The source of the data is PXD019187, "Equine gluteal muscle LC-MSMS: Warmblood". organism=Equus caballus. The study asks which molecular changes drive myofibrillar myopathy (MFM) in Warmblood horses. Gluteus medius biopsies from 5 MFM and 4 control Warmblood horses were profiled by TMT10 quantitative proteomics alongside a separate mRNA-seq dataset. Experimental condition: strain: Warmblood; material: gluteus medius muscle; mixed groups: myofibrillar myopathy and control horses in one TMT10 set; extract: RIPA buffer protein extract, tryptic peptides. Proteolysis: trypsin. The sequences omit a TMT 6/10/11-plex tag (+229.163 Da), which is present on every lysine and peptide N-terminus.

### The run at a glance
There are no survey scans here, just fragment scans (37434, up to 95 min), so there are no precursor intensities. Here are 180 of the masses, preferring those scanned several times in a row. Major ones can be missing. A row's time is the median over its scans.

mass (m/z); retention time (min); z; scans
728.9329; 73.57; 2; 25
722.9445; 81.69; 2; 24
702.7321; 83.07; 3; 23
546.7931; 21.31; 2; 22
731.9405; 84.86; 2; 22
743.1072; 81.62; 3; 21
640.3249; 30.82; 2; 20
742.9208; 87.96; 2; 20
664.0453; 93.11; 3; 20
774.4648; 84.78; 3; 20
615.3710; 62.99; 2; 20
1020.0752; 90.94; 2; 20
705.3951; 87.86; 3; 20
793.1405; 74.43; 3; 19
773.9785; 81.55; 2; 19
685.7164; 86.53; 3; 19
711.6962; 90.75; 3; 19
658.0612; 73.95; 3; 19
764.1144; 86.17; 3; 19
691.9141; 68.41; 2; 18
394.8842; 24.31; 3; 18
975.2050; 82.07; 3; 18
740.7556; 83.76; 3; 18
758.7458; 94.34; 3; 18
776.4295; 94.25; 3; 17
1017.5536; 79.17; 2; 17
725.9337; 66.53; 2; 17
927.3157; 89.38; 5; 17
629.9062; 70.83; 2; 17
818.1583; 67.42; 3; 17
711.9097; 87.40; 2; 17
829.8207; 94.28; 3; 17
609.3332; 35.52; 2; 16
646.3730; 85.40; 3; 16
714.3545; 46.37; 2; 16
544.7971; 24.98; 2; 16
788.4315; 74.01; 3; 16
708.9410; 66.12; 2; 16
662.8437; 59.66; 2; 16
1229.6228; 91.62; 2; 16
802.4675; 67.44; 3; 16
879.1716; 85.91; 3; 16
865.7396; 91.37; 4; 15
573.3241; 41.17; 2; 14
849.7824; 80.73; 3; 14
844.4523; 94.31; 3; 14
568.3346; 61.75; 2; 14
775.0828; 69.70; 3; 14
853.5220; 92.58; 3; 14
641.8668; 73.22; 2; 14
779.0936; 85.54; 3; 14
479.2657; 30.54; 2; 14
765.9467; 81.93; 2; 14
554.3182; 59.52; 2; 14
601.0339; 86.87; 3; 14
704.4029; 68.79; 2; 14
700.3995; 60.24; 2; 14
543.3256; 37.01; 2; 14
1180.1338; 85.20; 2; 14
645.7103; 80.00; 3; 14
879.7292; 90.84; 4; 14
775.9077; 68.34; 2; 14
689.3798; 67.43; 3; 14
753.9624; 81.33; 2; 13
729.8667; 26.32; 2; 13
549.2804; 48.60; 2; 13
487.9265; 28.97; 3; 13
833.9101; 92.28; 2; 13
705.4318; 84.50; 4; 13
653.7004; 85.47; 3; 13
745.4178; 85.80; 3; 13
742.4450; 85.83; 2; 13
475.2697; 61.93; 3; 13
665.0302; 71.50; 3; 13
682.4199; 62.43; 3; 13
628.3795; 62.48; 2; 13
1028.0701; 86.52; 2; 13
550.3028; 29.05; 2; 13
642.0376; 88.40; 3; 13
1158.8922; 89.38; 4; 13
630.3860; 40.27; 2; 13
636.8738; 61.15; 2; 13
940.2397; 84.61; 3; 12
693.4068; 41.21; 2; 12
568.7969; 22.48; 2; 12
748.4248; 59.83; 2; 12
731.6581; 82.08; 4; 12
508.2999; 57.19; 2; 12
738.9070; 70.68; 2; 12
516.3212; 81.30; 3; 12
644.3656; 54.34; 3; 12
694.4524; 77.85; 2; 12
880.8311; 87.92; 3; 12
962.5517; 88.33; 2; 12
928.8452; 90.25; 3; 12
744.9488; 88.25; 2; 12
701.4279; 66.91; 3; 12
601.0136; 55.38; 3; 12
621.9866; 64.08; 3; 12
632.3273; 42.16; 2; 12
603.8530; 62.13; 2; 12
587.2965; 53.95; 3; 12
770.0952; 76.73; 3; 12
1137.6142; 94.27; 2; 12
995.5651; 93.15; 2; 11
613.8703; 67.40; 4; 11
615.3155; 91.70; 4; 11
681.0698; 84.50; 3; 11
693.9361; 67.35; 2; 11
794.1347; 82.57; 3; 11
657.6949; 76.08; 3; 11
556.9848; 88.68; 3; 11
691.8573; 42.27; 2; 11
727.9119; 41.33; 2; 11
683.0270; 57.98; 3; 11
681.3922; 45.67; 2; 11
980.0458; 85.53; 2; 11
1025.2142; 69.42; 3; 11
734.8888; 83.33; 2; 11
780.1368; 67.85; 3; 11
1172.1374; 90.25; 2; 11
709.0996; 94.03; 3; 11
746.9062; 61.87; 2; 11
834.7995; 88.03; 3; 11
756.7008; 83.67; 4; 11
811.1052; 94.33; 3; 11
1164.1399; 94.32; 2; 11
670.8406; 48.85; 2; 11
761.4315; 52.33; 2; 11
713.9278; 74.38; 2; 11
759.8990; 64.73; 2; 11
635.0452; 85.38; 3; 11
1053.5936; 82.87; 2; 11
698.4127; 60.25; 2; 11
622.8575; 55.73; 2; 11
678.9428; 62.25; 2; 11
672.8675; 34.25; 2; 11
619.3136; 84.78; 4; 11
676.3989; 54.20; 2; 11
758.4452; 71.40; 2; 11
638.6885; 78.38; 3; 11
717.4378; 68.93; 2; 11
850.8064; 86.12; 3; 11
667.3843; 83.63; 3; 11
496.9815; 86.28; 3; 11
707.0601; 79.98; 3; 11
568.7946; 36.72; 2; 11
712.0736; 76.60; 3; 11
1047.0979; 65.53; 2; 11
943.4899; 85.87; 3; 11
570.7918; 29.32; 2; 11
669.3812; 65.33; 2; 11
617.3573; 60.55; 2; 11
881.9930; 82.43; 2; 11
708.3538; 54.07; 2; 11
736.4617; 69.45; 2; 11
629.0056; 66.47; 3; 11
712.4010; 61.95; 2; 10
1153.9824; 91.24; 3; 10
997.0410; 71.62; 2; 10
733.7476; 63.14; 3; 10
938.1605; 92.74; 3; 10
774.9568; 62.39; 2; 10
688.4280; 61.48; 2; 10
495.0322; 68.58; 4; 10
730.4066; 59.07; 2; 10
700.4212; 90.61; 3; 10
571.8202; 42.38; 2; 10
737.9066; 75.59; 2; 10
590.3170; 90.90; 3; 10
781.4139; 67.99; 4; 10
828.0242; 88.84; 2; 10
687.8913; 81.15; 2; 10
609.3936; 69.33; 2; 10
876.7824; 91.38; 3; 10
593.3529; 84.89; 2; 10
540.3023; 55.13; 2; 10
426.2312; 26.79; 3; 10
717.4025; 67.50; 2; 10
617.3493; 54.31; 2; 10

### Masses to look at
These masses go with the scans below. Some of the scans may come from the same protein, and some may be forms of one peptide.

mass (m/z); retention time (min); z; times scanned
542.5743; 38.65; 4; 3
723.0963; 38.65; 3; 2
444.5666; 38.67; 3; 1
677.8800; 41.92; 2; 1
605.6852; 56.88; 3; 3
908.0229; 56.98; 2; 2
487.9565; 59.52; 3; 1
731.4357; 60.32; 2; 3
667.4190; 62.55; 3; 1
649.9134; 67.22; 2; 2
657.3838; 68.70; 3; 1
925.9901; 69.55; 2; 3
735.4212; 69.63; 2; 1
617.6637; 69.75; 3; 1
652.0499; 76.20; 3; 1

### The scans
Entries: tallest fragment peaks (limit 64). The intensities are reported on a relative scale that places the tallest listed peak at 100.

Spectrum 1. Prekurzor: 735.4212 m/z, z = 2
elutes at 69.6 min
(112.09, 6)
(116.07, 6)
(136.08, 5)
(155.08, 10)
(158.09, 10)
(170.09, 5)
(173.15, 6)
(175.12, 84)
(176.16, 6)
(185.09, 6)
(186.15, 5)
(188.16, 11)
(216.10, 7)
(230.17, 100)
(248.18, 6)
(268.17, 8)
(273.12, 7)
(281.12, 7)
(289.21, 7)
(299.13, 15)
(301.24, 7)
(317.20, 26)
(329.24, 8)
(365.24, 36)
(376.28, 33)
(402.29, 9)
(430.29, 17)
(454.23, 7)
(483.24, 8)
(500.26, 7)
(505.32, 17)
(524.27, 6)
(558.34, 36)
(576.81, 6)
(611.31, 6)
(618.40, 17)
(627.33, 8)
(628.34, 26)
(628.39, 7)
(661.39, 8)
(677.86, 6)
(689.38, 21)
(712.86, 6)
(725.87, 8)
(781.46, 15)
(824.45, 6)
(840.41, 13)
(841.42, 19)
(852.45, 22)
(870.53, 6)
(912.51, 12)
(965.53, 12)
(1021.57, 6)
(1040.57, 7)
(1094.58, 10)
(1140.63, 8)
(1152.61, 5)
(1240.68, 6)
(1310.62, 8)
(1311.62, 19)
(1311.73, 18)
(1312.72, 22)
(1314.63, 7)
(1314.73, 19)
What it could be: {"SLQMYLEK": "99%"}
Protein: Enoyl-CoA delta isomerase 1, mitochondrial (ECI1, A0A9L0T0L9)
Ion assignments:
(112.09, 6) (unassigned)
(116.07, 6) (unassigned)
(136.08, 5) (Imm-Y)
(155.08, 10) (unassigned)
(158.09, 10) (unassigned)
(170.09, 5) (unassigned)
(173.15, 6) (unassigned)
(175.12, 84) (unassigned)
(176.16, 6) (unassigned)
(185.09, 6) (unassigned)
(186.15, 5) (unassigned)
(188.16, 11) (unassigned)
(216.10, 7) (unassigned)
(230.17, 100) (tag ion)
(248.18, 6) (unassigned)
(268.17, 8) (unassigned)
(273.12, 7) (unassigned)
(281.12, 7) (unassigned)
(289.21, 7) (a1)
(299.13, 15) (unassigned)
(301.24, 7) (unassigned)
(317.20, 26) (b1)
(329.24, 8) (unassigned)
(365.24, 36) (unassigned)
(376.28, 33) (y1)
(402.29, 9) (a2)
(430.29, 17) (b2)
(454.23, 7) (unassigned)
(483.24, 8) (unassigned)
(500.26, 7) (unassigned)
(505.32, 17) (y2)
(524.27, 6) (unassigned)
(558.34, 36) (b3)
(576.81, 6) (unassigned)
(611.31, 6) (unassigned)
(618.40, 17) (y3)
(627.33, 8) (unassigned)
(628.34, 26) (unassigned)
(628.39, 7) (unassigned)
(661.39, 8) (a4)
(677.86, 6) (unassigned)
(689.38, 21) (b4)
(712.86, 6) (unassigned)
(725.87, 8) (unassigned)
(781.46, 15) (y4)
(824.45, 6) (a5)
(840.41, 13) (unassigned)
(841.42, 19) (unassigned)
(852.45, 22) (b5)
(870.53, 6) (unassigned)
(912.51, 12) (y5)
(965.53, 12) (b6)
(1021.57, 6) (unassigned)
(1040.57, 7) (y6)
(1094.58, 10) (b7)
(1140.63, 8) (unassigned)
(1152.61, 5) (unassigned)
(1240.68, 6) (unassigned)
(1310.62, 8) (unassigned)
(1311.62, 19) (unassigned)
(1311.73, 18) (unassigned)
(1312.72, 22) (unassigned)
(1314.63, 7) (unassigned)
(1314.73, 19) (unassigned)

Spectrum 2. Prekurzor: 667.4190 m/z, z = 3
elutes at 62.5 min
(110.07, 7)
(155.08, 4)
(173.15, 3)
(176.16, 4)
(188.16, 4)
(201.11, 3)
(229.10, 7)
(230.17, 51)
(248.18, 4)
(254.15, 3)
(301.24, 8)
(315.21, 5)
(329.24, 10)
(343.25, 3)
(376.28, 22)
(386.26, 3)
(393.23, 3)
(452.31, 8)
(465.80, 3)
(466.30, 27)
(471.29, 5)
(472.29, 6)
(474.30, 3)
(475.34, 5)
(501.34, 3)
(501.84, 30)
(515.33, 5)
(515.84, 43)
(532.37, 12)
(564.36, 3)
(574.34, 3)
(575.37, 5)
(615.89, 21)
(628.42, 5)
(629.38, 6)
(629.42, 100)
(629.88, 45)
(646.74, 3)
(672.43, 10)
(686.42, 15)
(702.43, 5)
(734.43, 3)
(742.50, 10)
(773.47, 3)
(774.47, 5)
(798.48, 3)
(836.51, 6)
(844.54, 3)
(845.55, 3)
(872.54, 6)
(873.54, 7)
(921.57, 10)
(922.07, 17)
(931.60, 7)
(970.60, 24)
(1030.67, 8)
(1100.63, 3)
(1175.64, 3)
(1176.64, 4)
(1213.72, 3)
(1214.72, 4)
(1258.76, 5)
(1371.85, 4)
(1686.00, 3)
What it could be: {"VGSTKVPMIPGVK": "99%"}
Protein: Calcium-transporting ATPase (ATP2A2, Q257U4)
Ion assignments:
(110.07, 7) (unassigned)
(155.08, 4) (int(PG))
(173.15, 3) (unassigned)
(176.16, 4) (unassigned)
(188.16, 4) (unassigned)
(201.11, 3) (int(PM-28))
(229.10, 7) (int(PM))
(230.17, 51) (tag ion)
(248.18, 4) (unassigned)
(254.15, 3) (int(PGV))
(301.24, 8) (a1)
(315.21, 5) (y4^2)
(329.24, 10) (b1)
(343.25, 3) (unassigned)
(376.28, 22) (y1)
(386.26, 3) (b2)
(393.23, 3) (unassigned)
(452.31, 8) (unassigned)
(465.80, 3) (unassigned)
(466.30, 27) (b5^2)
(471.29, 5) (unassigned)
(472.29, 6) (unassigned)
(474.30, 3) (unassigned)
(475.34, 5) (y2)
(501.34, 3) (unassigned)
(501.84, 30) (unassigned)
(515.33, 5) (y3-17)
(515.84, 43) (b6^2)
(532.37, 12) (y3)
(564.36, 3) (b7^2)
(574.34, 3) (b4)
(575.37, 5) (unassigned)
(615.89, 21) (unassigned)
(628.42, 5) (unassigned)
(629.38, 6) (unassigned)
(629.42, 100) (y4)
(629.88, 45) (b8^2)
(646.74, 3) (unassigned)
(672.43, 10) (unassigned)
(686.42, 15) (b9^2)
(702.43, 5) (unassigned)
(734.43, 3) (unassigned)
(742.50, 10) (y5)
(773.47, 3) (unassigned)
(774.47, 5) (unassigned)
(798.48, 3) (unassigned)
(836.51, 6) (y12^2)
(844.54, 3) (unassigned)
(845.55, 3) (unassigned)
(872.54, 6) (unassigned)
(873.54, 7) (y6)
(921.57, 10) (unassigned)
(922.07, 17) (unassigned)
(931.60, 7) (b5)
(970.60, 24) (y7)
(1030.67, 8) (b6)
(1100.63, 3) (unassigned)
(1175.64, 3) (unassigned)
(1176.64, 4) (unassigned)
(1213.72, 3) (unassigned)
(1214.72, 4) (unassigned)
(1258.76, 5) (b8)
(1371.85, 4) (b9)
(1686.00, 3) (unassigned)

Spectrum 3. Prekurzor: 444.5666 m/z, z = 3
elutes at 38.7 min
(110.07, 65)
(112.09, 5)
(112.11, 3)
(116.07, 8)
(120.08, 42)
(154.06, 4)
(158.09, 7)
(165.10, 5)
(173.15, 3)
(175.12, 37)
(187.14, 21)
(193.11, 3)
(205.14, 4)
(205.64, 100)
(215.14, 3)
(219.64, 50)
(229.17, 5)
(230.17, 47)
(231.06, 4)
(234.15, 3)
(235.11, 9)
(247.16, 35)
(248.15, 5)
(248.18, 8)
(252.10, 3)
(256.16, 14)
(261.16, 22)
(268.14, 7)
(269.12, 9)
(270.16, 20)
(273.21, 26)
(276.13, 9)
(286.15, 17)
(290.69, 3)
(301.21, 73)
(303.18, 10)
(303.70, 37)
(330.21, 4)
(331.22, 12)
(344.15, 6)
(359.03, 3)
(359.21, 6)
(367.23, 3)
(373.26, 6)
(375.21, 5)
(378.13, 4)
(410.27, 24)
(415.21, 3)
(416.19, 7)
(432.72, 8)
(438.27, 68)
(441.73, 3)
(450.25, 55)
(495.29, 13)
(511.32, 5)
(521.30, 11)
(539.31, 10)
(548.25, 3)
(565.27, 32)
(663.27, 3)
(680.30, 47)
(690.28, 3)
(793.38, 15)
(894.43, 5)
What it could be: {"AHTLDDFQR": "99%"}
Protein: Structural maintenance of chromosomes protein (SMC1A, A0A5F5PWV0)
Ion assignments:
(110.07, 65) (Imm-H)
(112.09, 5) (Imm-R-17)
(112.11, 3) (unassigned)
(116.07, 8) (unassigned)
(120.08, 42) (Imm-F)
(154.06, 4) (unassigned)
(158.09, 7) (y1-17)
(165.10, 5) (unassigned)
(173.15, 3) (unassigned)
(175.12, 37) (y1)
(187.14, 21) (int(TL-28))
(193.11, 3) (unassigned)
(205.14, 4) (unassigned)
(205.64, 100) (unassigned)
(215.14, 3) (int(TL))
(219.64, 50) (b2^2)
(229.17, 5) (unassigned)
(230.17, 47) (tag ion)
(231.06, 4) (int(DD))
(234.15, 3) (unassigned)
(235.11, 9) (unassigned)
(247.16, 35) (unassigned)
(248.15, 5) (unassigned)
(248.18, 8) (unassigned)
(252.10, 3) (unassigned)
(256.16, 14) (unassigned)
(261.16, 22) (b3-18^2)
(268.14, 7) (unassigned)
(269.12, 9) (unassigned)
(270.16, 20) (b3^2)
(273.21, 26) (a1)
(276.13, 9) (int(FQ))
(286.15, 17) (y2-17)
(290.69, 3) (unassigned)
(301.21, 73) (b1)
(303.18, 10) (y2)
(303.70, 37) (unassigned)
(330.21, 4) (unassigned)
(331.22, 12) (unassigned)
(344.15, 6) (int(LDD))
(359.03, 3) (unassigned)
(359.21, 6) (unassigned)
(367.23, 3) (unassigned)
(373.26, 6) (unassigned)
(375.21, 5) (b5-18^2)
(378.13, 4) (int(DDF))
(410.27, 24) (a2)
(415.21, 3) (unassigned)
(416.19, 7) (unassigned)
(432.72, 8) (b6-18^2)
(438.27, 68) (b2)
(441.73, 3) (b6^2)
(450.25, 55) (y3)
(495.29, 13) (unassigned)
(511.32, 5) (a3)
(521.30, 11) (b3-18)
(539.31, 10) (b3)
(548.25, 3) (y4-17)
(565.27, 32) (y4)
(663.27, 3) (y5-17)
(680.30, 47) (y5)
(690.28, 3) (unassigned)
(793.38, 15) (y6)
(894.43, 5) (y7)

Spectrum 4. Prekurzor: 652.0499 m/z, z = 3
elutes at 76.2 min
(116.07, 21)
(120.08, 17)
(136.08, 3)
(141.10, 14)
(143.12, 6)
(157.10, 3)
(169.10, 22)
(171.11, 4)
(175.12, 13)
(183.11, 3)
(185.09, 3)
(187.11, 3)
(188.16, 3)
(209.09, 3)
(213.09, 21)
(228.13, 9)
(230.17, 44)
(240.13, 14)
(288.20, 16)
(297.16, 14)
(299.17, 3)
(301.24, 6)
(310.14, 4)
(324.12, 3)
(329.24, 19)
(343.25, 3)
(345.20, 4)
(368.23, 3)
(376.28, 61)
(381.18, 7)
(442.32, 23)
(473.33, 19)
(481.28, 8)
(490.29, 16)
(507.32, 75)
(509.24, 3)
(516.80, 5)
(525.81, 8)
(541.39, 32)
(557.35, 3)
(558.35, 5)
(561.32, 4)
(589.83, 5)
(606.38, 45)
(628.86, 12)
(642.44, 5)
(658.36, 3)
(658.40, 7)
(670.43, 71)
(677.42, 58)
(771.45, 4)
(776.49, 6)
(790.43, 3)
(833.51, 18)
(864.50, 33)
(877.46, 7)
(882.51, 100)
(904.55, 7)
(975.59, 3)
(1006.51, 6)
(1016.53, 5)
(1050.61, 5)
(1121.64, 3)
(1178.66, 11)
What it could be: {"VLVEPDPAAGVAVMK": "99%"}
Protein: Enoyl-CoA delta isomerase 1, mitochondrial (ECI1, A0A9L0T0L9)
Ion assignments:
(116.07, 21) (unassigned)
(120.08, 17) (unassigned)
(136.08, 3) (unassigned)
(141.10, 14) (int(PA-28))
(143.12, 6) (int(VA-28))
(157.10, 3) (int(GV))
(169.10, 22) (int(PA))
(171.11, 4) (int(VA))
(175.12, 13) (unassigned)
(183.11, 3) (unassigned)
(185.09, 3) (int(PD-28))
(187.11, 3) (unassigned)
(188.16, 3) (unassigned)
(209.09, 3) (unassigned)
(213.09, 21) (int(PD))
(228.13, 9) (int(AGV))
(230.17, 44) (tag ion)
(240.13, 14) (int(PAA))
(288.20, 16) (unassigned)
(297.16, 14) (int(PAAG))
(299.17, 3) (int(AAGV))
(301.24, 6) (a1)
(310.14, 4) (int(PDP))
(324.12, 3) (unassigned)
(329.24, 19) (b1)
(343.25, 3) (unassigned)
(345.20, 4) (unassigned)
(368.23, 3) (unassigned)
(376.28, 61) (y1)
(381.18, 7) (int(PDPA))
(442.32, 23) (b2)
(473.33, 19) (unassigned)
(481.28, 8) (unassigned)
(490.29, 16) (y2-17)
(507.32, 75) (y2)
(509.24, 3) (int(PDPAAG))
(516.80, 5) (unassigned)
(525.81, 8) (unassigned)
(541.39, 32) (b3)
(557.35, 3) (unassigned)
(558.35, 5) (unassigned)
(561.32, 4) (unassigned)
(589.83, 5) (unassigned)
(606.38, 45) (y3)
(628.86, 12) (unassigned)
(642.44, 5) (a4)
(658.36, 3) (unassigned)
(658.40, 7) (unassigned)
(670.43, 71) (b4)
(677.42, 58) (y4)
(771.45, 4) (unassigned)
(776.49, 6) (y5)
(790.43, 3) (unassigned)
(833.51, 18) (y6)
(864.50, 33) (b6-18)
(877.46, 7) (unassigned)
(882.51, 100) (b6)
(904.55, 7) (y7)
(975.59, 3) (y8)
(1006.51, 6) (unassigned)
(1016.53, 5) (unassigned)
(1050.61, 5) (b8)
(1121.64, 3) (b9)
(1178.66, 11) (b10)

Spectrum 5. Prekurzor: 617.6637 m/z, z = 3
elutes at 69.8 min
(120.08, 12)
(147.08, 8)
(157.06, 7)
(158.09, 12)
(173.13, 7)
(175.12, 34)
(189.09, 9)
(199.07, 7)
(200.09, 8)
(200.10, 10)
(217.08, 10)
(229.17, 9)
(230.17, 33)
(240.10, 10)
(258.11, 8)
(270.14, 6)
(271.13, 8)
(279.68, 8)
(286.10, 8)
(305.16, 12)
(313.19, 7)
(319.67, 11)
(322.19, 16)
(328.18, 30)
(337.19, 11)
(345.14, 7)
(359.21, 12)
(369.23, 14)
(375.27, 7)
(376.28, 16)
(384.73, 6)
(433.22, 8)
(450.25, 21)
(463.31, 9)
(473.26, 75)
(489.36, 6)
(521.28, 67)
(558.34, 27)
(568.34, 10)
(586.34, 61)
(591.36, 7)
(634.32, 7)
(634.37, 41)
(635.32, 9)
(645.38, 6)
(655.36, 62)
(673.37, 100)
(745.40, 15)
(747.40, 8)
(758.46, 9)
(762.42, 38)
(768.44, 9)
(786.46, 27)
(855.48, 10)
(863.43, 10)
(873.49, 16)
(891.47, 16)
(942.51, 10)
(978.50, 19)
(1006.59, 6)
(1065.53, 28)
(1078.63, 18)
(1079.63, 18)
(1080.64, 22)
What it could be: {"ENISISSEQLAQFR": "99%"}
Protein: a variant or close relative of Carbonic anhydrase 1 (CA1, P00917)
Ion assignments:
(120.08, 12) (Imm-F)
(147.08, 8) (unassigned)
(157.06, 7) (unassigned)
(158.09, 12) (y1-17)
(173.13, 7) (unassigned)
(175.12, 34) (y1)
(189.09, 9) (int(SE-28))
(199.07, 7) (int(SE-18))
(200.09, 8) (unassigned)
(200.10, 10) (int(AQ))
(217.08, 10) (int(SE))
(229.17, 9) (unassigned)
(230.17, 33) (tag ion)
(240.10, 10) (int(EQ-18))
(258.11, 8) (int(EQ))
(270.14, 6) (unassigned)
(271.13, 8) (unassigned)
(279.68, 8) (unassigned)
(286.10, 8) (unassigned)
(305.16, 12) (y2-17)
(313.19, 7) (int(QLA))
(319.67, 11) (unassigned)
(322.19, 16) (y2)
(328.18, 30) (unassigned)
(337.19, 11) (unassigned)
(345.14, 7) (int(SEQ))
(359.21, 12) (b1)
(369.23, 14) (unassigned)
(375.27, 7) (unassigned)
(376.28, 16) (unassigned)
(384.73, 6) (unassigned)
(433.22, 8) (y3-17)
(450.25, 21) (y3)
(463.31, 9) (unassigned)
(473.26, 75) (b2)
(489.36, 6) (unassigned)
(521.28, 67) (y4)
(558.34, 27) (a3)
(568.34, 10) (unassigned)
(586.34, 61) (b3)
(591.36, 7) (unassigned)
(634.32, 7) (unassigned)
(634.37, 41) (y5)
(635.32, 9) (unassigned)
(645.38, 6) (a4)
(655.36, 62) (b4-18)
(673.37, 100) (b4)
(745.40, 15) (y6-17)
(747.40, 8) (unassigned)
(758.46, 9) (a5)
(762.42, 38) (y6)
(768.44, 9) (b5-18)
(786.46, 27) (b5)
(855.48, 10) (b6-18)
(863.43, 10) (unassigned)
(873.49, 16) (b6)
(891.47, 16) (y7)
(942.51, 10) (b7-18)
(978.50, 19) (y8)
(1006.59, 6) (unassigned)
(1065.53, 28) (y9)
(1078.63, 18) (unassigned)
(1079.63, 18) (unassigned)
(1080.64, 22) (unassigned)

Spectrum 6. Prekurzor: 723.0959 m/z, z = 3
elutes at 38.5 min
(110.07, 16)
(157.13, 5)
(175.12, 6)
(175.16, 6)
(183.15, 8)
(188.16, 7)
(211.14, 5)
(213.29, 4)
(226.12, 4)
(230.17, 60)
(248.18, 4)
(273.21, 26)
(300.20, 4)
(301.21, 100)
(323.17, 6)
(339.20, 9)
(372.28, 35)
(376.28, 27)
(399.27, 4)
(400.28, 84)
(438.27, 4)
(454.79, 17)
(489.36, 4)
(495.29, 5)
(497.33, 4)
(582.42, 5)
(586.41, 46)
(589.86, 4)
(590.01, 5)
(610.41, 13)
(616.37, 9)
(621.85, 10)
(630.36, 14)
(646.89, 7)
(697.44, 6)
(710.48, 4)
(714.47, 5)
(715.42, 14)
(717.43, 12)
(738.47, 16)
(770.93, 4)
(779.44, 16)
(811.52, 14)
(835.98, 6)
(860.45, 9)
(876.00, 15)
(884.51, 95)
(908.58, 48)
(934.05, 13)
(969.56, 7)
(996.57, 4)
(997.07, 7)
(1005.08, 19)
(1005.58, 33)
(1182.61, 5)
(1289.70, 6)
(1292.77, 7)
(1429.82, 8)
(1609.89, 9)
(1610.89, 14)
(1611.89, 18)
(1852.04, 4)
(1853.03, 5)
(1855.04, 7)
What it could be: {"AVPIQHNNRPPQPLK": "99%"}
Protein: Carbonic anhydrase 1 (CA1, P00917)
Ion assignments:
(110.07, 16) (Imm-H)
(157.13, 5) (unassigned)
(175.12, 6) (unassigned)
(175.16, 6) (unassigned)
(183.15, 8) (int(PI-28))
(188.16, 7) (unassigned)
(211.14, 5) (int(PI))
(213.29, 4) (unassigned)
(226.12, 4) (int(PQ))
(230.17, 60) (tag ion)
(248.18, 4) (unassigned)
(273.21, 26) (a1)
(300.20, 4) (unassigned)
(301.21, 100) (b1)
(323.17, 6) (int(PPQ))
(339.20, 9) (int(PIQ))
(372.28, 35) (a2)
(376.28, 27) (y1)
(399.27, 4) (unassigned)
(400.28, 84) (b2)
(438.27, 4) (b6^2)
(454.79, 17) (y6^2)
(489.36, 4) (y2)
(495.29, 5) (b7^2)
(497.33, 4) (b3)
(582.42, 5) (a4)
(586.41, 46) (y3)
(589.86, 4) (y8^2)
(590.01, 5) (y13^3)
(610.41, 13) (b4)
(616.37, 9) (unassigned)
(621.85, 10) (b9-17^2)
(630.36, 14) (b9^2)
(646.89, 7) (y9^2)
(697.44, 6) (y4-17)
(710.48, 4) (a5)
(714.47, 5) (y4)
(715.42, 14) (y10^2)
(717.43, 12) (p-17^3)
(738.47, 16) (b5)
(770.93, 4) (y11-17^2)
(779.44, 16) (y11^2)
(811.52, 14) (y5)
(835.98, 6) (y12^2)
(860.45, 9) (unassigned)
(876.00, 15) (y13-17^2)
(884.51, 95) (y13^2)
(908.58, 48) (y6)
(934.05, 13) (y14^2)
(969.56, 7) (unassigned)
(996.57, 4) (unassigned)
(997.07, 7) (unassigned)
(1005.08, 19) (unassigned)
(1005.58, 33) (unassigned)
(1182.61, 5) (unassigned)
(1289.70, 6) (unassigned)
(1292.77, 7) (y9)
(1429.82, 8) (y10)
(1609.89, 9) (unassigned)
(1610.89, 14) (unassigned)
(1611.89, 18) (unassigned)
(1852.04, 4) (unassigned)
(1853.03, 5) (unassigned)
(1855.04, 7) (unassigned)

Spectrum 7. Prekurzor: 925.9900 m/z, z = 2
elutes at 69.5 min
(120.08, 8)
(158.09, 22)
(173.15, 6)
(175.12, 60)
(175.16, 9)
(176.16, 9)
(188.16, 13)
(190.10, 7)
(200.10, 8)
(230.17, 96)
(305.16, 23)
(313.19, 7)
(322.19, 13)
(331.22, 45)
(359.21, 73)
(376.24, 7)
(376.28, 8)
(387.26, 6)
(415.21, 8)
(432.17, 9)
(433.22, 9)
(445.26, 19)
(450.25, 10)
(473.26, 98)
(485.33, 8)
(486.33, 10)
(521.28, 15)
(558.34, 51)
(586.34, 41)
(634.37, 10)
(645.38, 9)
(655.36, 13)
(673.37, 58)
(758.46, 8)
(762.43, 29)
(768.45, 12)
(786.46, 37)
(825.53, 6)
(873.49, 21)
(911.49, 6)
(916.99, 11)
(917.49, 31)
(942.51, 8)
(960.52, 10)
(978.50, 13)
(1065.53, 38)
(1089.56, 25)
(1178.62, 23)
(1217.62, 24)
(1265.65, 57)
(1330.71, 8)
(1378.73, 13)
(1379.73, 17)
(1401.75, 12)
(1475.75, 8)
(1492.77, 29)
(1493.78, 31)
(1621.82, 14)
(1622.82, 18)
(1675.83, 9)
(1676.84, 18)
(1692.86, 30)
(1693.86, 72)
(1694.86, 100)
The same neutral mass as scan 5, at another charge and at about the same time. Shared peaks include that scan's y1, y2, y3, y4, y5, y6, y8 and y9.
What it could be: {"ENISISSEQLAQFR": "99%"}
Protein: a variant or close relative of Carbonic anhydrase 1 (CA1, P00917)
Ion assignments:
(120.08, 8) (Imm-F)
(158.09, 22) (y1-17)
(173.15, 6) (unassigned)
(175.12, 60) (y1)
(175.16, 9) (unassigned)
(176.16, 9) (unassigned)
(188.16, 13) (unassigned)
(190.10, 7) (unassigned)
(200.10, 8) (int(AQ))
(230.17, 96) (tag ion)
(305.16, 23) (y2-17)
(313.19, 7) (int(QLA))
(322.19, 13) (y2)
(331.22, 45) (a1)
(359.21, 73) (b1)
(376.24, 7) (unassigned)
(376.28, 8) (unassigned)
(387.26, 6) (unassigned)
(415.21, 8) (unassigned)
(432.17, 9) (int(SSEQ))
(433.22, 9) (y3-17)
(445.26, 19) (a2)
(450.25, 10) (y3)
(473.26, 98) (b2)
(485.33, 8) (unassigned)
(486.33, 10) (unassigned)
(521.28, 15) (y4)
(558.34, 51) (a3)
(586.34, 41) (b3)
(634.37, 10) (y5)
(645.38, 9) (a4)
(655.36, 13) (b4-18)
(673.37, 58) (b4)
(758.46, 8) (a5)
(762.43, 29) (y6)
(768.45, 12) (b5-18)
(786.46, 37) (b5)
(825.53, 6) (unassigned)
(873.49, 21) (b6)
(911.49, 6) (unassigned)
(916.99, 11) (p-18^2)
(917.49, 31) (p-17^2)
(942.51, 8) (b7-18)
(960.52, 10) (b7)
(978.50, 13) (y8)
(1065.53, 38) (y9)
(1089.56, 25) (b8)
(1178.62, 23) (y10)
(1217.62, 24) (b9)
(1265.65, 57) (y11)
(1330.71, 8) (b10)
(1378.73, 13) (y12)
(1379.73, 17) (y12 M+1)
(1401.75, 12) (b11)
(1475.75, 8) (y13-17)
(1492.77, 29) (y13)
(1493.78, 31) (y13 M+1)
(1621.82, 14) (unassigned)
(1622.82, 18) (unassigned)
(1675.83, 9) (unassigned)
(1676.84, 18) (unassigned)
(1692.86, 30) (unassigned)
(1693.86, 72) (unassigned)
(1694.86, 100) (unassigned)

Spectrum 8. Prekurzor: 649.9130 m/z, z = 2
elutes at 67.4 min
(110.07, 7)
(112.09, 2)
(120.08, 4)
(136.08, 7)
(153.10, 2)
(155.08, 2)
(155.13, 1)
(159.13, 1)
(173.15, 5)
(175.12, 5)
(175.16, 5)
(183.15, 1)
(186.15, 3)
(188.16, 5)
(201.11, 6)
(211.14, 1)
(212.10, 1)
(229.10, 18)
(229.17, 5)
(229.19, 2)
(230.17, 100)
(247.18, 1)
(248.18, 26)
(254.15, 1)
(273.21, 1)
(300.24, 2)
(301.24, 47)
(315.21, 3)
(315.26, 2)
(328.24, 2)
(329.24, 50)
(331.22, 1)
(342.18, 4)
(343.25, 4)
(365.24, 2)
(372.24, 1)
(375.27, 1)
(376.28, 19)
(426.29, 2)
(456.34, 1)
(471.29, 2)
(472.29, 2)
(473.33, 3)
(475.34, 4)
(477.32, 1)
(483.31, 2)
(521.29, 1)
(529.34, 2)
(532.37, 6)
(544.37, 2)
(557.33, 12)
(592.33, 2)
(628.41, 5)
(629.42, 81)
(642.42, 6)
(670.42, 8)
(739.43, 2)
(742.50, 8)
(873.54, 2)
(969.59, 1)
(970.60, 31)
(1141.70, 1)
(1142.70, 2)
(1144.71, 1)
Compared with scan 2, this peptide measures about 701.42 Da lighter. The peaks in common include scan 2's y1, y2, y3, y4, y4^2, y5, y6 and y7. Shifted by that mass: scan 2's b8 to 557.33 (b3 here), b9 to 670.42 (b4 here).
What it could be: {"VPMIPGVK": "99%"}
Protein: Calcium-transporting ATPase (ATP2A2, Q257U4)
Ion assignments:
(110.07, 7) (unassigned)
(112.09, 2) (unassigned)
(120.08, 4) (unassigned)
(136.08, 7) (unassigned)
(153.10, 2) (unassigned)
(155.08, 2) (int(PG))
(155.13, 1) (unassigned)
(159.13, 1) (unassigned)
(173.15, 5) (unassigned)
(175.12, 5) (unassigned)
(175.16, 5) (unassigned)
(183.15, 1) (int(IP-28))
(186.15, 3) (unassigned)
(188.16, 5) (unassigned)
(201.11, 6) (int(PM-28))
(211.14, 1) (int(IP))
(212.10, 1) (unassigned)
(229.10, 18) (int(PM))
(229.17, 5) (unassigned)
(229.19, 2) (unassigned)
(230.17, 100) (tag ion)
(247.18, 1) (unassigned)
(248.18, 26) (unassigned)
(254.15, 1) (int(PGV))
(273.21, 1) (unassigned)
(300.24, 2) (unassigned)
(301.24, 47) (a1)
(315.21, 3) (y4^2)
(315.26, 2) (unassigned)
(328.24, 2) (unassigned)
(329.24, 50) (b1)
(331.22, 1) (unassigned)
(342.18, 4) (int(PMI))
(343.25, 4) (unassigned)
(365.24, 2) (unassigned)
(372.24, 1) (unassigned)
(375.27, 1) (unassigned)
(376.28, 19) (y1)
(426.29, 2) (b2)
(456.34, 1) (unassigned)
(471.29, 2) (unassigned)
(472.29, 2) (unassigned)
(473.33, 3) (unassigned)
(475.34, 4) (y2)
(477.32, 1) (unassigned)
(483.31, 2) (unassigned)
(521.29, 1) (unassigned)
(529.34, 2) (a3)
(532.37, 6) (y3)
(544.37, 2) (unassigned)
(557.33, 12) (b3)
(592.33, 2) (unassigned)
(628.41, 5) (unassigned)
(629.42, 81) (y4)
(642.42, 6) (a4)
(670.42, 8) (b4)
(739.43, 2) (unassigned)
(742.50, 8) (y5)
(873.54, 2) (y6)
(969.59, 1) (unassigned)
(970.60, 31) (y7)
(1141.70, 1) (unassigned)
(1142.70, 2) (unassigned)
(1144.71, 1) (unassigned)

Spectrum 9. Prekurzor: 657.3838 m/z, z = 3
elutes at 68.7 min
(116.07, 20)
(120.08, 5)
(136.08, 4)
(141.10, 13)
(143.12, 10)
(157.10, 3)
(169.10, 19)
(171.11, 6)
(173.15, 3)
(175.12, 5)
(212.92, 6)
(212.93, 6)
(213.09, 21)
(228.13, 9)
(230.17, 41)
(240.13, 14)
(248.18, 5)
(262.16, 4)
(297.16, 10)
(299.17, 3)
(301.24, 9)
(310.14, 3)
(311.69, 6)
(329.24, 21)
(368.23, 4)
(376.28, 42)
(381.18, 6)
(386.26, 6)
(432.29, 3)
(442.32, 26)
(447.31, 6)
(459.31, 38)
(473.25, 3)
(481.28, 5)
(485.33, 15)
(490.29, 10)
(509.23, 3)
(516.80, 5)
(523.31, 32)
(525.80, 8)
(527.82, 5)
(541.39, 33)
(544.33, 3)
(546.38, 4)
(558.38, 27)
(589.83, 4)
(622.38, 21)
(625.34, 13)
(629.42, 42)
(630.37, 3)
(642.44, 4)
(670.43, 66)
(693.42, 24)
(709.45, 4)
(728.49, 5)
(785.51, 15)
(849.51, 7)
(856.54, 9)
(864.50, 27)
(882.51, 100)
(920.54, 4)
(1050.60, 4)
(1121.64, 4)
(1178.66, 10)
Compared with scan 4, this peptide measures about 16.00 Da heavier. Recurring here: scan 4's b2, b3, b4, b6, b8, b9, b10 and y1. Shifted by that mass: scan 4's y2 to 523.31, y3 to 622.38, y4 to 693.42, y6 to 849.51, y7 to 920.54.
What it could be: {"VLVEPDPAAGVAVM[Oxidation]K": "99%"}
Protein: Enoyl-CoA delta isomerase 1, mitochondrial (ECI1, A0A9L0T0L9)
Ion assignments:
(116.07, 20) (unassigned)
(120.08, 5) (unassigned)
(136.08, 4) (unassigned)
(141.10, 13) (int(PA-28))
(143.12, 10) (int(VA-28))
(157.10, 3) (int(GV))
(169.10, 19) (int(PA))
(171.11, 6) (int(VA))
(173.15, 3) (unassigned)
(175.12, 5) (unassigned)
(212.92, 6) (unassigned)
(212.93, 6) (unassigned)
(213.09, 21) (int(PD))
(228.13, 9) (int(AGV))
(230.17, 41) (tag ion)
(240.13, 14) (int(PAA))
(248.18, 5) (unassigned)
(262.16, 4) (y2^2)
(297.16, 10) (int(PAAG))
(299.17, 3) (int(AAGV))
(301.24, 9) (a1)
(310.14, 3) (int(PDP))
(311.69, 6) (y3^2)
(329.24, 21) (b1)
(368.23, 4) (unassigned)
(376.28, 42) (y1)
(381.18, 6) (int(PDPA))
(386.26, 6) (unassigned)
(432.29, 3) (unassigned)
(442.32, 26) (b2)
(447.31, 6) (unassigned)
(459.31, 38) (y2-64)
(473.25, 3) (unassigned)
(481.28, 5) (unassigned)
(485.33, 15) (unassigned)
(490.29, 10) (unassigned)
(509.23, 3) (int(PDPAAG))
(516.80, 5) (unassigned)
(523.31, 32) (y2)
(525.80, 8) (unassigned)
(527.82, 5) (unassigned)
(541.39, 33) (b3)
(544.33, 3) (unassigned)
(546.38, 4) (unassigned)
(558.38, 27) (y3-64)
(589.83, 4) (unassigned)
(622.38, 21) (y3)
(625.34, 13) (unassigned)
(629.42, 42) (y4-64)
(630.37, 3) (unassigned)
(642.44, 4) (a4)
(670.43, 66) (b4)
(693.42, 24) (y4)
(709.45, 4) (unassigned)
(728.49, 5) (y5-64)
(785.51, 15) (y6-64)
(849.51, 7) (y6)
(856.54, 9) (y7-64)
(864.50, 27) (b6-18)
(882.51, 100) (b6)
(920.54, 4) (y7)
(1050.60, 4) (b8)
(1121.64, 4) (b9)
(1178.66, 10) (b10)

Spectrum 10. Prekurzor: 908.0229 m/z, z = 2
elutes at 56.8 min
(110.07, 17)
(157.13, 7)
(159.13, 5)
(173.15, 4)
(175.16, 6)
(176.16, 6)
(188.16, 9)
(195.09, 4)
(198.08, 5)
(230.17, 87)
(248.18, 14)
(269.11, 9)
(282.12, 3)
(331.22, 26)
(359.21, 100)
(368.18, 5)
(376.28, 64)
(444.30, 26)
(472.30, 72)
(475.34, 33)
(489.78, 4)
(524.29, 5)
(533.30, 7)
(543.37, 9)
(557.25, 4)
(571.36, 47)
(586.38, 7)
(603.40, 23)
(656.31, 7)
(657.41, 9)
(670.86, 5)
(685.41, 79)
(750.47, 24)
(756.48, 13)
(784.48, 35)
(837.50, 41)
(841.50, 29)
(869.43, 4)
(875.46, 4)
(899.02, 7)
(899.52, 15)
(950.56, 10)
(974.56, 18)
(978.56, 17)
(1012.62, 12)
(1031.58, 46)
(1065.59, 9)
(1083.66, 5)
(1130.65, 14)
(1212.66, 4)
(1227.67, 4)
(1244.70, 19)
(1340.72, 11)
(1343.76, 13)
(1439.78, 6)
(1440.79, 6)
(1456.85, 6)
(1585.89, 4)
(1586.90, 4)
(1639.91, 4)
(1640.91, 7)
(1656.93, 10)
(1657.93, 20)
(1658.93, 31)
What it could be: {"EIVNVGHSFQVK": "99%"}
Protein: Carbonic anhydrase 1 (CA1, P00917)
Ion assignments:
(110.07, 17) (Imm-H)
(157.13, 7) (unassigned)
(159.13, 5) (unassigned)
(173.15, 4) (unassigned)
(175.16, 6) (unassigned)
(176.16, 6) (unassigned)
(188.16, 9) (unassigned)
(195.09, 4) (int(GH))
(198.08, 5) (unassigned)
(230.17, 87) (tag ion)
(248.18, 14) (unassigned)
(269.11, 9) (unassigned)
(282.12, 3) (int(GHS))
(331.22, 26) (a1)
(359.21, 100) (b1)
(368.18, 5) (unassigned)
(376.28, 64) (y1)
(444.30, 26) (a2)
(472.30, 72) (b2)
(475.34, 33) (y2)
(489.78, 4) (b7^2)
(524.29, 5) (b8-18^2)
(533.30, 7) (b8^2)
(543.37, 9) (a3)
(557.25, 4) (unassigned)
(571.36, 47) (b3)
(586.38, 7) (y3-17)
(603.40, 23) (y3)
(656.31, 7) (unassigned)
(657.41, 9) (a4)
(670.86, 5) (b10^2)
(685.41, 79) (b4)
(750.47, 24) (y4)
(756.48, 13) (a5)
(784.48, 35) (b5)
(837.50, 41) (y5)
(841.50, 29) (b6)
(869.43, 4) (unassigned)
(875.46, 4) (unassigned)
(899.02, 7) (p-18^2)
(899.52, 15) (p-17^2)
(950.56, 10) (a7)
(974.56, 18) (y6)
(978.56, 17) (b7)
(1012.62, 12) (unassigned)
(1031.58, 46) (y7)
(1065.59, 9) (b8)
(1083.66, 5) (unassigned)
(1130.65, 14) (y8)
(1212.66, 4) (b9)
(1227.67, 4) (y9-17)
(1244.70, 19) (y9)
(1340.72, 11) (b10)
(1343.76, 13) (y10)
(1439.78, 6) (b11)
(1440.79, 6) (b11 M+1)
(1456.85, 6) (y11)
(1585.89, 4) (unassigned)
(1586.90, 4) (unassigned)
(1639.91, 4) (unassigned)
(1640.91, 7) (unassigned)
(1656.93, 10) (unassigned)
(1657.93, 20) (unassigned)
(1658.93, 31) (unassigned)

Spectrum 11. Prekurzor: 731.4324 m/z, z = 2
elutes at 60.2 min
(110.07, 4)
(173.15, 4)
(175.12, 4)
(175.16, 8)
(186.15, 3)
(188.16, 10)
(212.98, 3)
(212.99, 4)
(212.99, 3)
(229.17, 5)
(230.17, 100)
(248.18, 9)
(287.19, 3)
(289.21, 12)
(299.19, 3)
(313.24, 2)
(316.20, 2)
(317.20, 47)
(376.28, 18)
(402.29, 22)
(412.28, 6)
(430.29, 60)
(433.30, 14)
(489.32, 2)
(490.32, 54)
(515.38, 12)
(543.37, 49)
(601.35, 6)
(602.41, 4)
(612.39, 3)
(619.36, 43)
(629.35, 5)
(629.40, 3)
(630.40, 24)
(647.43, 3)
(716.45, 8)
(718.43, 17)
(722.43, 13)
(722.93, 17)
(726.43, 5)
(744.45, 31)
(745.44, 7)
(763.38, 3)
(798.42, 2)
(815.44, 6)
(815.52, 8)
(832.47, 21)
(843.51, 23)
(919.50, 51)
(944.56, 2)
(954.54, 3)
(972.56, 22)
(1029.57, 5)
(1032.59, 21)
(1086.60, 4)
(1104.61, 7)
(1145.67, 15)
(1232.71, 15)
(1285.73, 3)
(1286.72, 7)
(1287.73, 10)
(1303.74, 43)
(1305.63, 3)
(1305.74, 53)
What it could be: {"SLLSNVEGGK": "99%"}
Protein: Carbonic anhydrase 1 (CA1, P00917)
Ion assignments:
(110.07, 4) (unassigned)
(173.15, 4) (unassigned)
(175.12, 4) (unassigned)
(175.16, 8) (unassigned)
(186.15, 3) (unassigned)
(188.16, 10) (unassigned)
(212.98, 3) (unassigned)
(212.99, 4) (unassigned)
(212.99, 3) (unassigned)
(229.17, 5) (unassigned)
(230.17, 100) (tag ion)
(248.18, 9) (unassigned)
(287.19, 3) (unassigned)
(289.21, 12) (a1)
(299.19, 3) (unassigned)
(313.24, 2) (unassigned)
(316.20, 2) (unassigned)
(317.20, 47) (b1)
(376.28, 18) (y1)
(402.29, 22) (a2)
(412.28, 6) (b2-18)
(430.29, 60) (b2)
(433.30, 14) (y2)
(489.32, 2) (unassigned)
(490.32, 54) (y3)
(515.38, 12) (a3)
(543.37, 49) (b3)
(601.35, 6) (y4-18)
(602.41, 4) (a4)
(612.39, 3) (b4-18)
(619.36, 43) (y4)
(629.35, 5) (unassigned)
(629.40, 3) (unassigned)
(630.40, 24) (b4)
(647.43, 3) (unassigned)
(716.45, 8) (a5)
(718.43, 17) (y5)
(722.43, 13) (p-18^2)
(722.93, 17) (p-17^2)
(726.43, 5) (b5-18)
(744.45, 31) (b5)
(745.44, 7) (b5 M+1)
(763.38, 3) (unassigned)
(798.42, 2) (unassigned)
(815.44, 6) (y6-17)
(815.52, 8) (a6)
(832.47, 21) (y6)
(843.51, 23) (b6)
(919.50, 51) (y7)
(944.56, 2) (a7)
(954.54, 3) (b7-18)
(972.56, 22) (b7)
(1029.57, 5) (b8)
(1032.59, 21) (y8)
(1086.60, 4) (b9)
(1104.61, 7) (unassigned)
(1145.67, 15) (y9)
(1232.71, 15) (unassigned)
(1285.73, 3) (unassigned)
(1286.72, 7) (unassigned)
(1287.73, 10) (unassigned)
(1303.74, 43) (unassigned)
(1305.63, 3) (unassigned)
(1305.74, 53) (unassigned)

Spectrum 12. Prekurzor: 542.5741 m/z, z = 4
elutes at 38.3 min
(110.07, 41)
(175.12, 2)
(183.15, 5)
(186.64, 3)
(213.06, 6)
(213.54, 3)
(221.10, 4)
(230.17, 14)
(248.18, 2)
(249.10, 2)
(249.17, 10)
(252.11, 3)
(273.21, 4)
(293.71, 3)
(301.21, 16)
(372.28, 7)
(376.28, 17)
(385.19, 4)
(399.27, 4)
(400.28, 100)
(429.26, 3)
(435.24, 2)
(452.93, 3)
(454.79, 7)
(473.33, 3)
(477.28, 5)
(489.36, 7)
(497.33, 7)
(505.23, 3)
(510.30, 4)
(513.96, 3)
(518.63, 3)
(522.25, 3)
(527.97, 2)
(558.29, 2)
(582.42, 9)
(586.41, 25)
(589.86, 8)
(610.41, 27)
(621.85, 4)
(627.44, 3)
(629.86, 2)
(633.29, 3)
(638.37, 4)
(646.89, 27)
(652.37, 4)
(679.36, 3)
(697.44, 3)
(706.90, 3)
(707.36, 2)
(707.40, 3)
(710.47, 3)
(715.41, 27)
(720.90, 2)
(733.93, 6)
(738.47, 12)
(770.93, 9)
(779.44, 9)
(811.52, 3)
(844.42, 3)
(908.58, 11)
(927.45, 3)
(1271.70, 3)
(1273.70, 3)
Same neutral mass as scan 6, at another charge and at about the same time. Shared peaks include scan 6's y3, y5, y6, y6^2, y8^2, y9^2, y10^2 and y11^2.
What it could be: {"AVPIQHNNRPPQPLK": "99%"}
Protein: Carbonic anhydrase 1 (CA1, P00917)
Ion assignments:
(110.07, 41) (Imm-H)
(175.12, 2) (unassigned)
(183.15, 5) (unassigned)
(186.64, 3) (unassigned)
(213.06, 6) (unassigned)
(213.54, 3) (unassigned)
(221.10, 4) (unassigned)
(230.17, 14) (tag ion)
(248.18, 2) (unassigned)
(249.10, 2) (unassigned)
(249.17, 10) (unassigned)
(252.11, 3) (int(HN))
(273.21, 4) (a1)
(293.71, 3) (y3^2)
(301.21, 16) (b1)
(372.28, 7) (a2)
(376.28, 17) (y1)
(385.19, 4) (int(NNR))
(399.27, 4) (unassigned)
(400.28, 100) (b2)
(429.26, 3) (b6-18^2)
(435.24, 2) (unassigned)
(452.93, 3) (b10^3)
(454.79, 7) (y6^2)
(473.33, 3) (unassigned)
(477.28, 5) (y10^3)
(489.36, 7) (y2)
(497.33, 7) (b3)
(505.23, 3) (unassigned)
(510.30, 4) (unassigned)
(513.96, 3) (unassigned)
(518.63, 3) (unassigned)
(522.25, 3) (int(HNNR))
(527.97, 2) (b12^3)
(558.29, 2) (unassigned)
(582.42, 9) (a4)
(586.41, 25) (y3)
(589.86, 8) (y8^2)
(610.41, 27) (b4)
(621.85, 4) (b9-17^2)
(627.44, 3) (unassigned)
(629.86, 2) (unassigned)
(633.29, 3) (unassigned)
(638.37, 4) (y9-17^2)
(646.89, 27) (y9^2)
(652.37, 4) (unassigned)
(679.36, 3) (unassigned)
(697.44, 3) (y4-17)
(706.90, 3) (y10-17^2)
(707.36, 2) (unassigned)
(707.40, 3) (y10-17^2 M+1)
(710.47, 3) (a5)
(715.41, 27) (y10^2)
(720.90, 2) (unassigned)
(733.93, 6) (unassigned)
(738.47, 12) (b5)
(770.93, 9) (y11-17^2)
(779.44, 9) (y11^2)
(811.52, 3) (y5)
(844.42, 3) (unassigned)
(908.58, 11) (y6)
(927.45, 3) (unassigned)
(1271.70, 3) (unassigned)
(1273.70, 3) (unassigned)

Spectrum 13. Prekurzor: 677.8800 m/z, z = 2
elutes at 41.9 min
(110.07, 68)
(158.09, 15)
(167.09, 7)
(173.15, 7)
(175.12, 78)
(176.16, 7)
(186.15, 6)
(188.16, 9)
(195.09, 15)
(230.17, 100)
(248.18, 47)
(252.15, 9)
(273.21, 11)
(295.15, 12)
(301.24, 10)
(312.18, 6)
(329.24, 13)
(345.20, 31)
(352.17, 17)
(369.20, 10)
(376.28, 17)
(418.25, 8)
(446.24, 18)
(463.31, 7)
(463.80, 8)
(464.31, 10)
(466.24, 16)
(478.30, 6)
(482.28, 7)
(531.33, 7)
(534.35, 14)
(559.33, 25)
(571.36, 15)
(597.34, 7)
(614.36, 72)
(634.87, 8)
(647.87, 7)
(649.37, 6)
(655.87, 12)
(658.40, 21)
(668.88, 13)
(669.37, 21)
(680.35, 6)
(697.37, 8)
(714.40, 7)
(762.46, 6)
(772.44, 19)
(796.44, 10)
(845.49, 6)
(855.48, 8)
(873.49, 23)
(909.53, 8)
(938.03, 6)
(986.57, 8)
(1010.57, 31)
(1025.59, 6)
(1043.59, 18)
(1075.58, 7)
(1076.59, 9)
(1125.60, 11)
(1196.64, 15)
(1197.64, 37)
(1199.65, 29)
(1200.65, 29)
What it could be: {"DTLVNTIGHR": "99%"}
Protein: Enoyl-CoA delta isomerase 1, mitochondrial (ECI1, A0A9L0T0L9)
Ion assignments:
(110.07, 68) (Imm-H)
(158.09, 15) (y1-17)
(167.09, 7) (int(GH-28))
(173.15, 7) (unassigned)
(175.12, 78) (y1)
(176.16, 7) (unassigned)
(186.15, 6) (unassigned)
(188.16, 9) (unassigned)
(195.09, 15) (int(GH))
(230.17, 100) (tag ion)
(248.18, 47) (unassigned)
(252.15, 9) (unassigned)
(273.21, 11) (unassigned)
(295.15, 12) (y2-17)
(301.24, 10) (unassigned)
(312.18, 6) (y2)
(329.24, 13) (unassigned)
(345.20, 31) (b1)
(352.17, 17) (y3-17)
(369.20, 10) (y3)
(376.28, 17) (unassigned)
(418.25, 8) (a2)
(446.24, 18) (b2)
(463.31, 7) (unassigned)
(463.80, 8) (unassigned)
(464.31, 10) (unassigned)
(466.24, 16) (unassigned)
(478.30, 6) (unassigned)
(482.28, 7) (y4)
(531.33, 7) (a3)
(534.35, 14) (unassigned)
(559.33, 25) (b3)
(571.36, 15) (unassigned)
(597.34, 7) (unassigned)
(614.36, 72) (unassigned)
(634.87, 8) (unassigned)
(647.87, 7) (unassigned)
(649.37, 6) (unassigned)
(655.87, 12) (unassigned)
(658.40, 21) (b4)
(668.88, 13) (p-18^2)
(669.37, 21) (p-17^2)
(680.35, 6) (y6-17)
(697.37, 8) (y6)
(714.40, 7) (unassigned)
(762.46, 6) (unassigned)
(772.44, 19) (b5)
(796.44, 10) (y7)
(845.49, 6) (a6)
(855.48, 8) (b6-18)
(873.49, 23) (b6)
(909.53, 8) (y8)
(938.03, 6) (unassigned)
(986.57, 8) (b7)
(1010.57, 31) (y9)
(1025.59, 6) (b8-18)
(1043.59, 18) (b8)
(1075.58, 7) (unassigned)
(1076.59, 9) (unassigned)
(1125.60, 11) (unassigned)
(1196.64, 15) (unassigned)
(1197.64, 37) (unassigned)
(1199.65, 29) (unassigned)
(1200.65, 29) (unassigned)
Probably mixed in: VMKHPTDLDASK (3+), giving 376.28 y1; 463.31 y2; 534.35 y3; 649.37 y4; 762.46 y5; 1075.58 y8

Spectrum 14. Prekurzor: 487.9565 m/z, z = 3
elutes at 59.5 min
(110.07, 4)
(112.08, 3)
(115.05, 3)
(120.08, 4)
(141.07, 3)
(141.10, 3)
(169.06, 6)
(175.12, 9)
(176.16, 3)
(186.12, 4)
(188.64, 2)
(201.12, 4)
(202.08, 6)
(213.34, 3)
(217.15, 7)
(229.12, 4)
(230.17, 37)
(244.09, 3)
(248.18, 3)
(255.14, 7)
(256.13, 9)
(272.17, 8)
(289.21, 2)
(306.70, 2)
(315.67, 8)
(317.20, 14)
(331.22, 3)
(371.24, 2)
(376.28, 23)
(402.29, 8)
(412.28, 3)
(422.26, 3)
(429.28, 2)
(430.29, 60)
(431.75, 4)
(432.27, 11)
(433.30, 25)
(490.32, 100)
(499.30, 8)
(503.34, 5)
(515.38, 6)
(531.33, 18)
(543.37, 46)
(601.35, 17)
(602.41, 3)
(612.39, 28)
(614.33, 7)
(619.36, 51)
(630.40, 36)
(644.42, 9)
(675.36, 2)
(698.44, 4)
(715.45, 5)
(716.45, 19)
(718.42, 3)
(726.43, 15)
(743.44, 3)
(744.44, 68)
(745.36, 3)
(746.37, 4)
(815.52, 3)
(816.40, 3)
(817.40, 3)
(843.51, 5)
The same neutral mass as scan 11, in a different charge state. The peaks in common include scan 11's b4, b5, b6, y1, y2, y3, y4 and y5.
What it could be: {"SLLSNVEGGK": "99%"}
Protein: Carbonic anhydrase 1 (CA1, P00917)
Ion assignments:
(110.07, 4) (unassigned)
(112.08, 3) (unassigned)
(115.05, 3) (int(GG))
(120.08, 4) (unassigned)
(141.07, 3) (unassigned)
(141.10, 3) (unassigned)
(169.06, 6) (unassigned)
(175.12, 9) (unassigned)
(176.16, 3) (unassigned)
(186.12, 4) (unassigned)
(188.64, 2) (y1^2)
(201.12, 4) (int(LS))
(202.08, 6) (int(SN))
(213.34, 3) (unassigned)
(217.15, 7) (y2^2)
(229.12, 4) (int(VE))
(230.17, 37) (tag ion)
(244.09, 3) (int(EGG))
(248.18, 3) (unassigned)
(255.14, 7) (unassigned)
(256.13, 9) (unassigned)
(272.17, 8) (unassigned)
(289.21, 2) (a1)
(306.70, 2) (unassigned)
(315.67, 8) (unassigned)
(317.20, 14) (b1)
(331.22, 3) (unassigned)
(371.24, 2) (unassigned)
(376.28, 23) (y1)
(402.29, 8) (a2)
(412.28, 3) (b2-18)
(422.26, 3) (unassigned)
(429.28, 2) (unassigned)
(430.29, 60) (b2)
(431.75, 4) (unassigned)
(432.27, 11) (unassigned)
(433.30, 25) (y2)
(490.32, 100) (y3)
(499.30, 8) (unassigned)
(503.34, 5) (unassigned)
(515.38, 6) (a3)
(531.33, 18) (unassigned)
(543.37, 46) (b3)
(601.35, 17) (y4-18)
(602.41, 3) (a4)
(612.39, 28) (b4-18)
(614.33, 7) (unassigned)
(619.36, 51) (y4)
(630.40, 36) (b4)
(644.42, 9) (unassigned)
(675.36, 2) (unassigned)
(698.44, 4) (unassigned)
(715.45, 5) (unassigned)
(716.45, 19) (a5)
(718.42, 3) (y5)
(726.43, 15) (b5-18)
(743.44, 3) (unassigned)
(744.44, 68) (b5)
(745.36, 3) (unassigned)
(746.37, 4) (unassigned)
(815.52, 3) (a6)
(816.40, 3) (unassigned)
(817.40, 3) (unassigned)
(843.51, 5) (b6)
Probably mixed in: TTVLAMDQVPR (3+), giving 175.12 y1; 272.17 y2; 371.24 y3; 432.27 b2; 499.30 y4; 531.33 b3; 614.33 y5; 644.42 b4; 715.45 b5; 745.36 y6; 816.40 y7

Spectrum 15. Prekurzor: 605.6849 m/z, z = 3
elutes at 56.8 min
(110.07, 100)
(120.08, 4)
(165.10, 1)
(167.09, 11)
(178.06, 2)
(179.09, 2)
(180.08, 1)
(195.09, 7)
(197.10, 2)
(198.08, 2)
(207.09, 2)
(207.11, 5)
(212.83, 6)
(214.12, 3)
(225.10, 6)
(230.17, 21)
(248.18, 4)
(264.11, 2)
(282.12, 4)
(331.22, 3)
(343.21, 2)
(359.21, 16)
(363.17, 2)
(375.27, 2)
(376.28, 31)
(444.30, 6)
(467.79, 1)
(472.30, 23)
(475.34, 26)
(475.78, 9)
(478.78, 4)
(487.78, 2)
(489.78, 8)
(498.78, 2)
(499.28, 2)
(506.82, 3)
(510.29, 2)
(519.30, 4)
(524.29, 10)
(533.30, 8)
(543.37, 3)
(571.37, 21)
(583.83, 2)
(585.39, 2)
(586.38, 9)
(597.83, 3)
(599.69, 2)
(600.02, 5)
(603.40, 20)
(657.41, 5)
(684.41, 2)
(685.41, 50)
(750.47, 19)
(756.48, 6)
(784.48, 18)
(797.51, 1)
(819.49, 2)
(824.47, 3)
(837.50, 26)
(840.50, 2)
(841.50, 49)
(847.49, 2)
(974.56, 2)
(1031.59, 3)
The same neutral mass as scan 10, in a different charge state and at about the same time. Shared peaks include scan 10's b8^2, y1, y2, y3, y4, y5, y6 and y7.
What it could be: {"EIVNVGHSFQVK": "99%"}
Protein: Carbonic anhydrase 1 (CA1, P00917)
Ion assignments:
(110.07, 100) (Imm-H)
(120.08, 4) (Imm-F)
(165.10, 1) (unassigned)
(167.09, 11) (int(GH-28))
(178.06, 2) (unassigned)
(179.09, 2) (unassigned)
(180.08, 1) (unassigned)
(195.09, 7) (int(GH))
(197.10, 2) (int(HS-28))
(198.08, 2) (unassigned)
(207.09, 2) (int(HS-18))
(207.11, 5) (unassigned)
(212.83, 6) (unassigned)
(214.12, 3) (int(VN))
(225.10, 6) (int(HS))
(230.17, 21) (tag ion)
(248.18, 4) (unassigned)
(264.11, 2) (int(GHS-18))
(282.12, 4) (int(GHS))
(331.22, 3) (a1)
(343.21, 2) (unassigned)
(359.21, 16) (b1)
(363.17, 2) (int(SFQ))
(375.27, 2) (unassigned)
(376.28, 31) (y1)
(444.30, 6) (a2)
(467.79, 1) (unassigned)
(472.30, 23) (b2)
(475.34, 26) (y2)
(475.78, 9) (unassigned)
(478.78, 4) (y6-18^2)
(487.78, 2) (y6^2)
(489.78, 8) (b7^2)
(498.78, 2) (unassigned)
(499.28, 2) (unassigned)
(506.82, 3) (unassigned)
(510.29, 2) (unassigned)
(519.30, 4) (unassigned)
(524.29, 10) (b8-18^2)
(533.30, 8) (b8^2)
(543.37, 3) (a3)
(571.37, 21) (b3)
(583.83, 2) (unassigned)
(585.39, 2) (y3-18)
(586.38, 9) (y3-17)
(597.83, 3) (b9-18^2)
(599.69, 2) (p-18^3)
(600.02, 5) (unassigned)
(603.40, 20) (y3)
(657.41, 5) (a4)
(684.41, 2) (unassigned)
(685.41, 50) (b4)
(750.47, 19) (y4)
(756.48, 6) (a5)
(784.48, 18) (b5)
(797.51, 1) (unassigned)
(819.49, 2) (y5-18)
(824.47, 3) (b6-17)
(837.50, 26) (y5)
(840.50, 2) (unassigned)
(841.50, 49) (b6)
(847.49, 2) (unassigned)
(974.56, 2) (y6)
(1031.59, 3) (y7)

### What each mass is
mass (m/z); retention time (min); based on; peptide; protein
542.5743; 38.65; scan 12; AVPIQHNNRPPQPLK; CA1
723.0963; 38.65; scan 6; AVPIQHNNRPPQPLK; CA1
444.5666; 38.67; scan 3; AHTLDDFQR; SMC1A
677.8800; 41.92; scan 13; DTLVNTIGHR; ECI1
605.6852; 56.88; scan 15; EIVNVGHSFQVK; CA1
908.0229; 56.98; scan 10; EIVNVGHSFQVK; CA1
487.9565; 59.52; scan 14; SLLSNVEGGK; CA1
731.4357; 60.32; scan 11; SLLSNVEGGK; CA1
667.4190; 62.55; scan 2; VGSTKVPMIPGVK; ATP2A2
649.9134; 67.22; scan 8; VPMIPGVK; ATP2A2
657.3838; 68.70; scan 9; VLVEPDPAAGVAVM[Oxidation]K; ECI1
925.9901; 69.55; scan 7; ENISISSEQLAQFR; a variant or close relative of CA1
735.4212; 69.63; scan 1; SLQMYLEK; ECI1
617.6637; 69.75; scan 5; ENISISSEQLAQFR; a variant or close relative of CA1
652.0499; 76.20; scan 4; VLVEPDPAAGVAVMK; ECI1

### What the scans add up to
- Scans 1, 4, 9 and 13: 3 peptides of Enoyl-CoA delta isomerase 1, mitochondrial (ECI1, A0A9L0T0L9). These scans cover residues 231-245, 375-384 and 473-480 of its 486 residues.
- Scans 2 and 8: 2 peptides of Calcium-transporting ATPase (ATP2A2, Q257U4). These scans cover residues 529-541 of its 1042 residues.
- Scans 5, 6, 7, 10, 11, 12, 14 and 15: 4 peptides of Carbonic anhydrase 1 (CA1, P00917) or of its close relatives.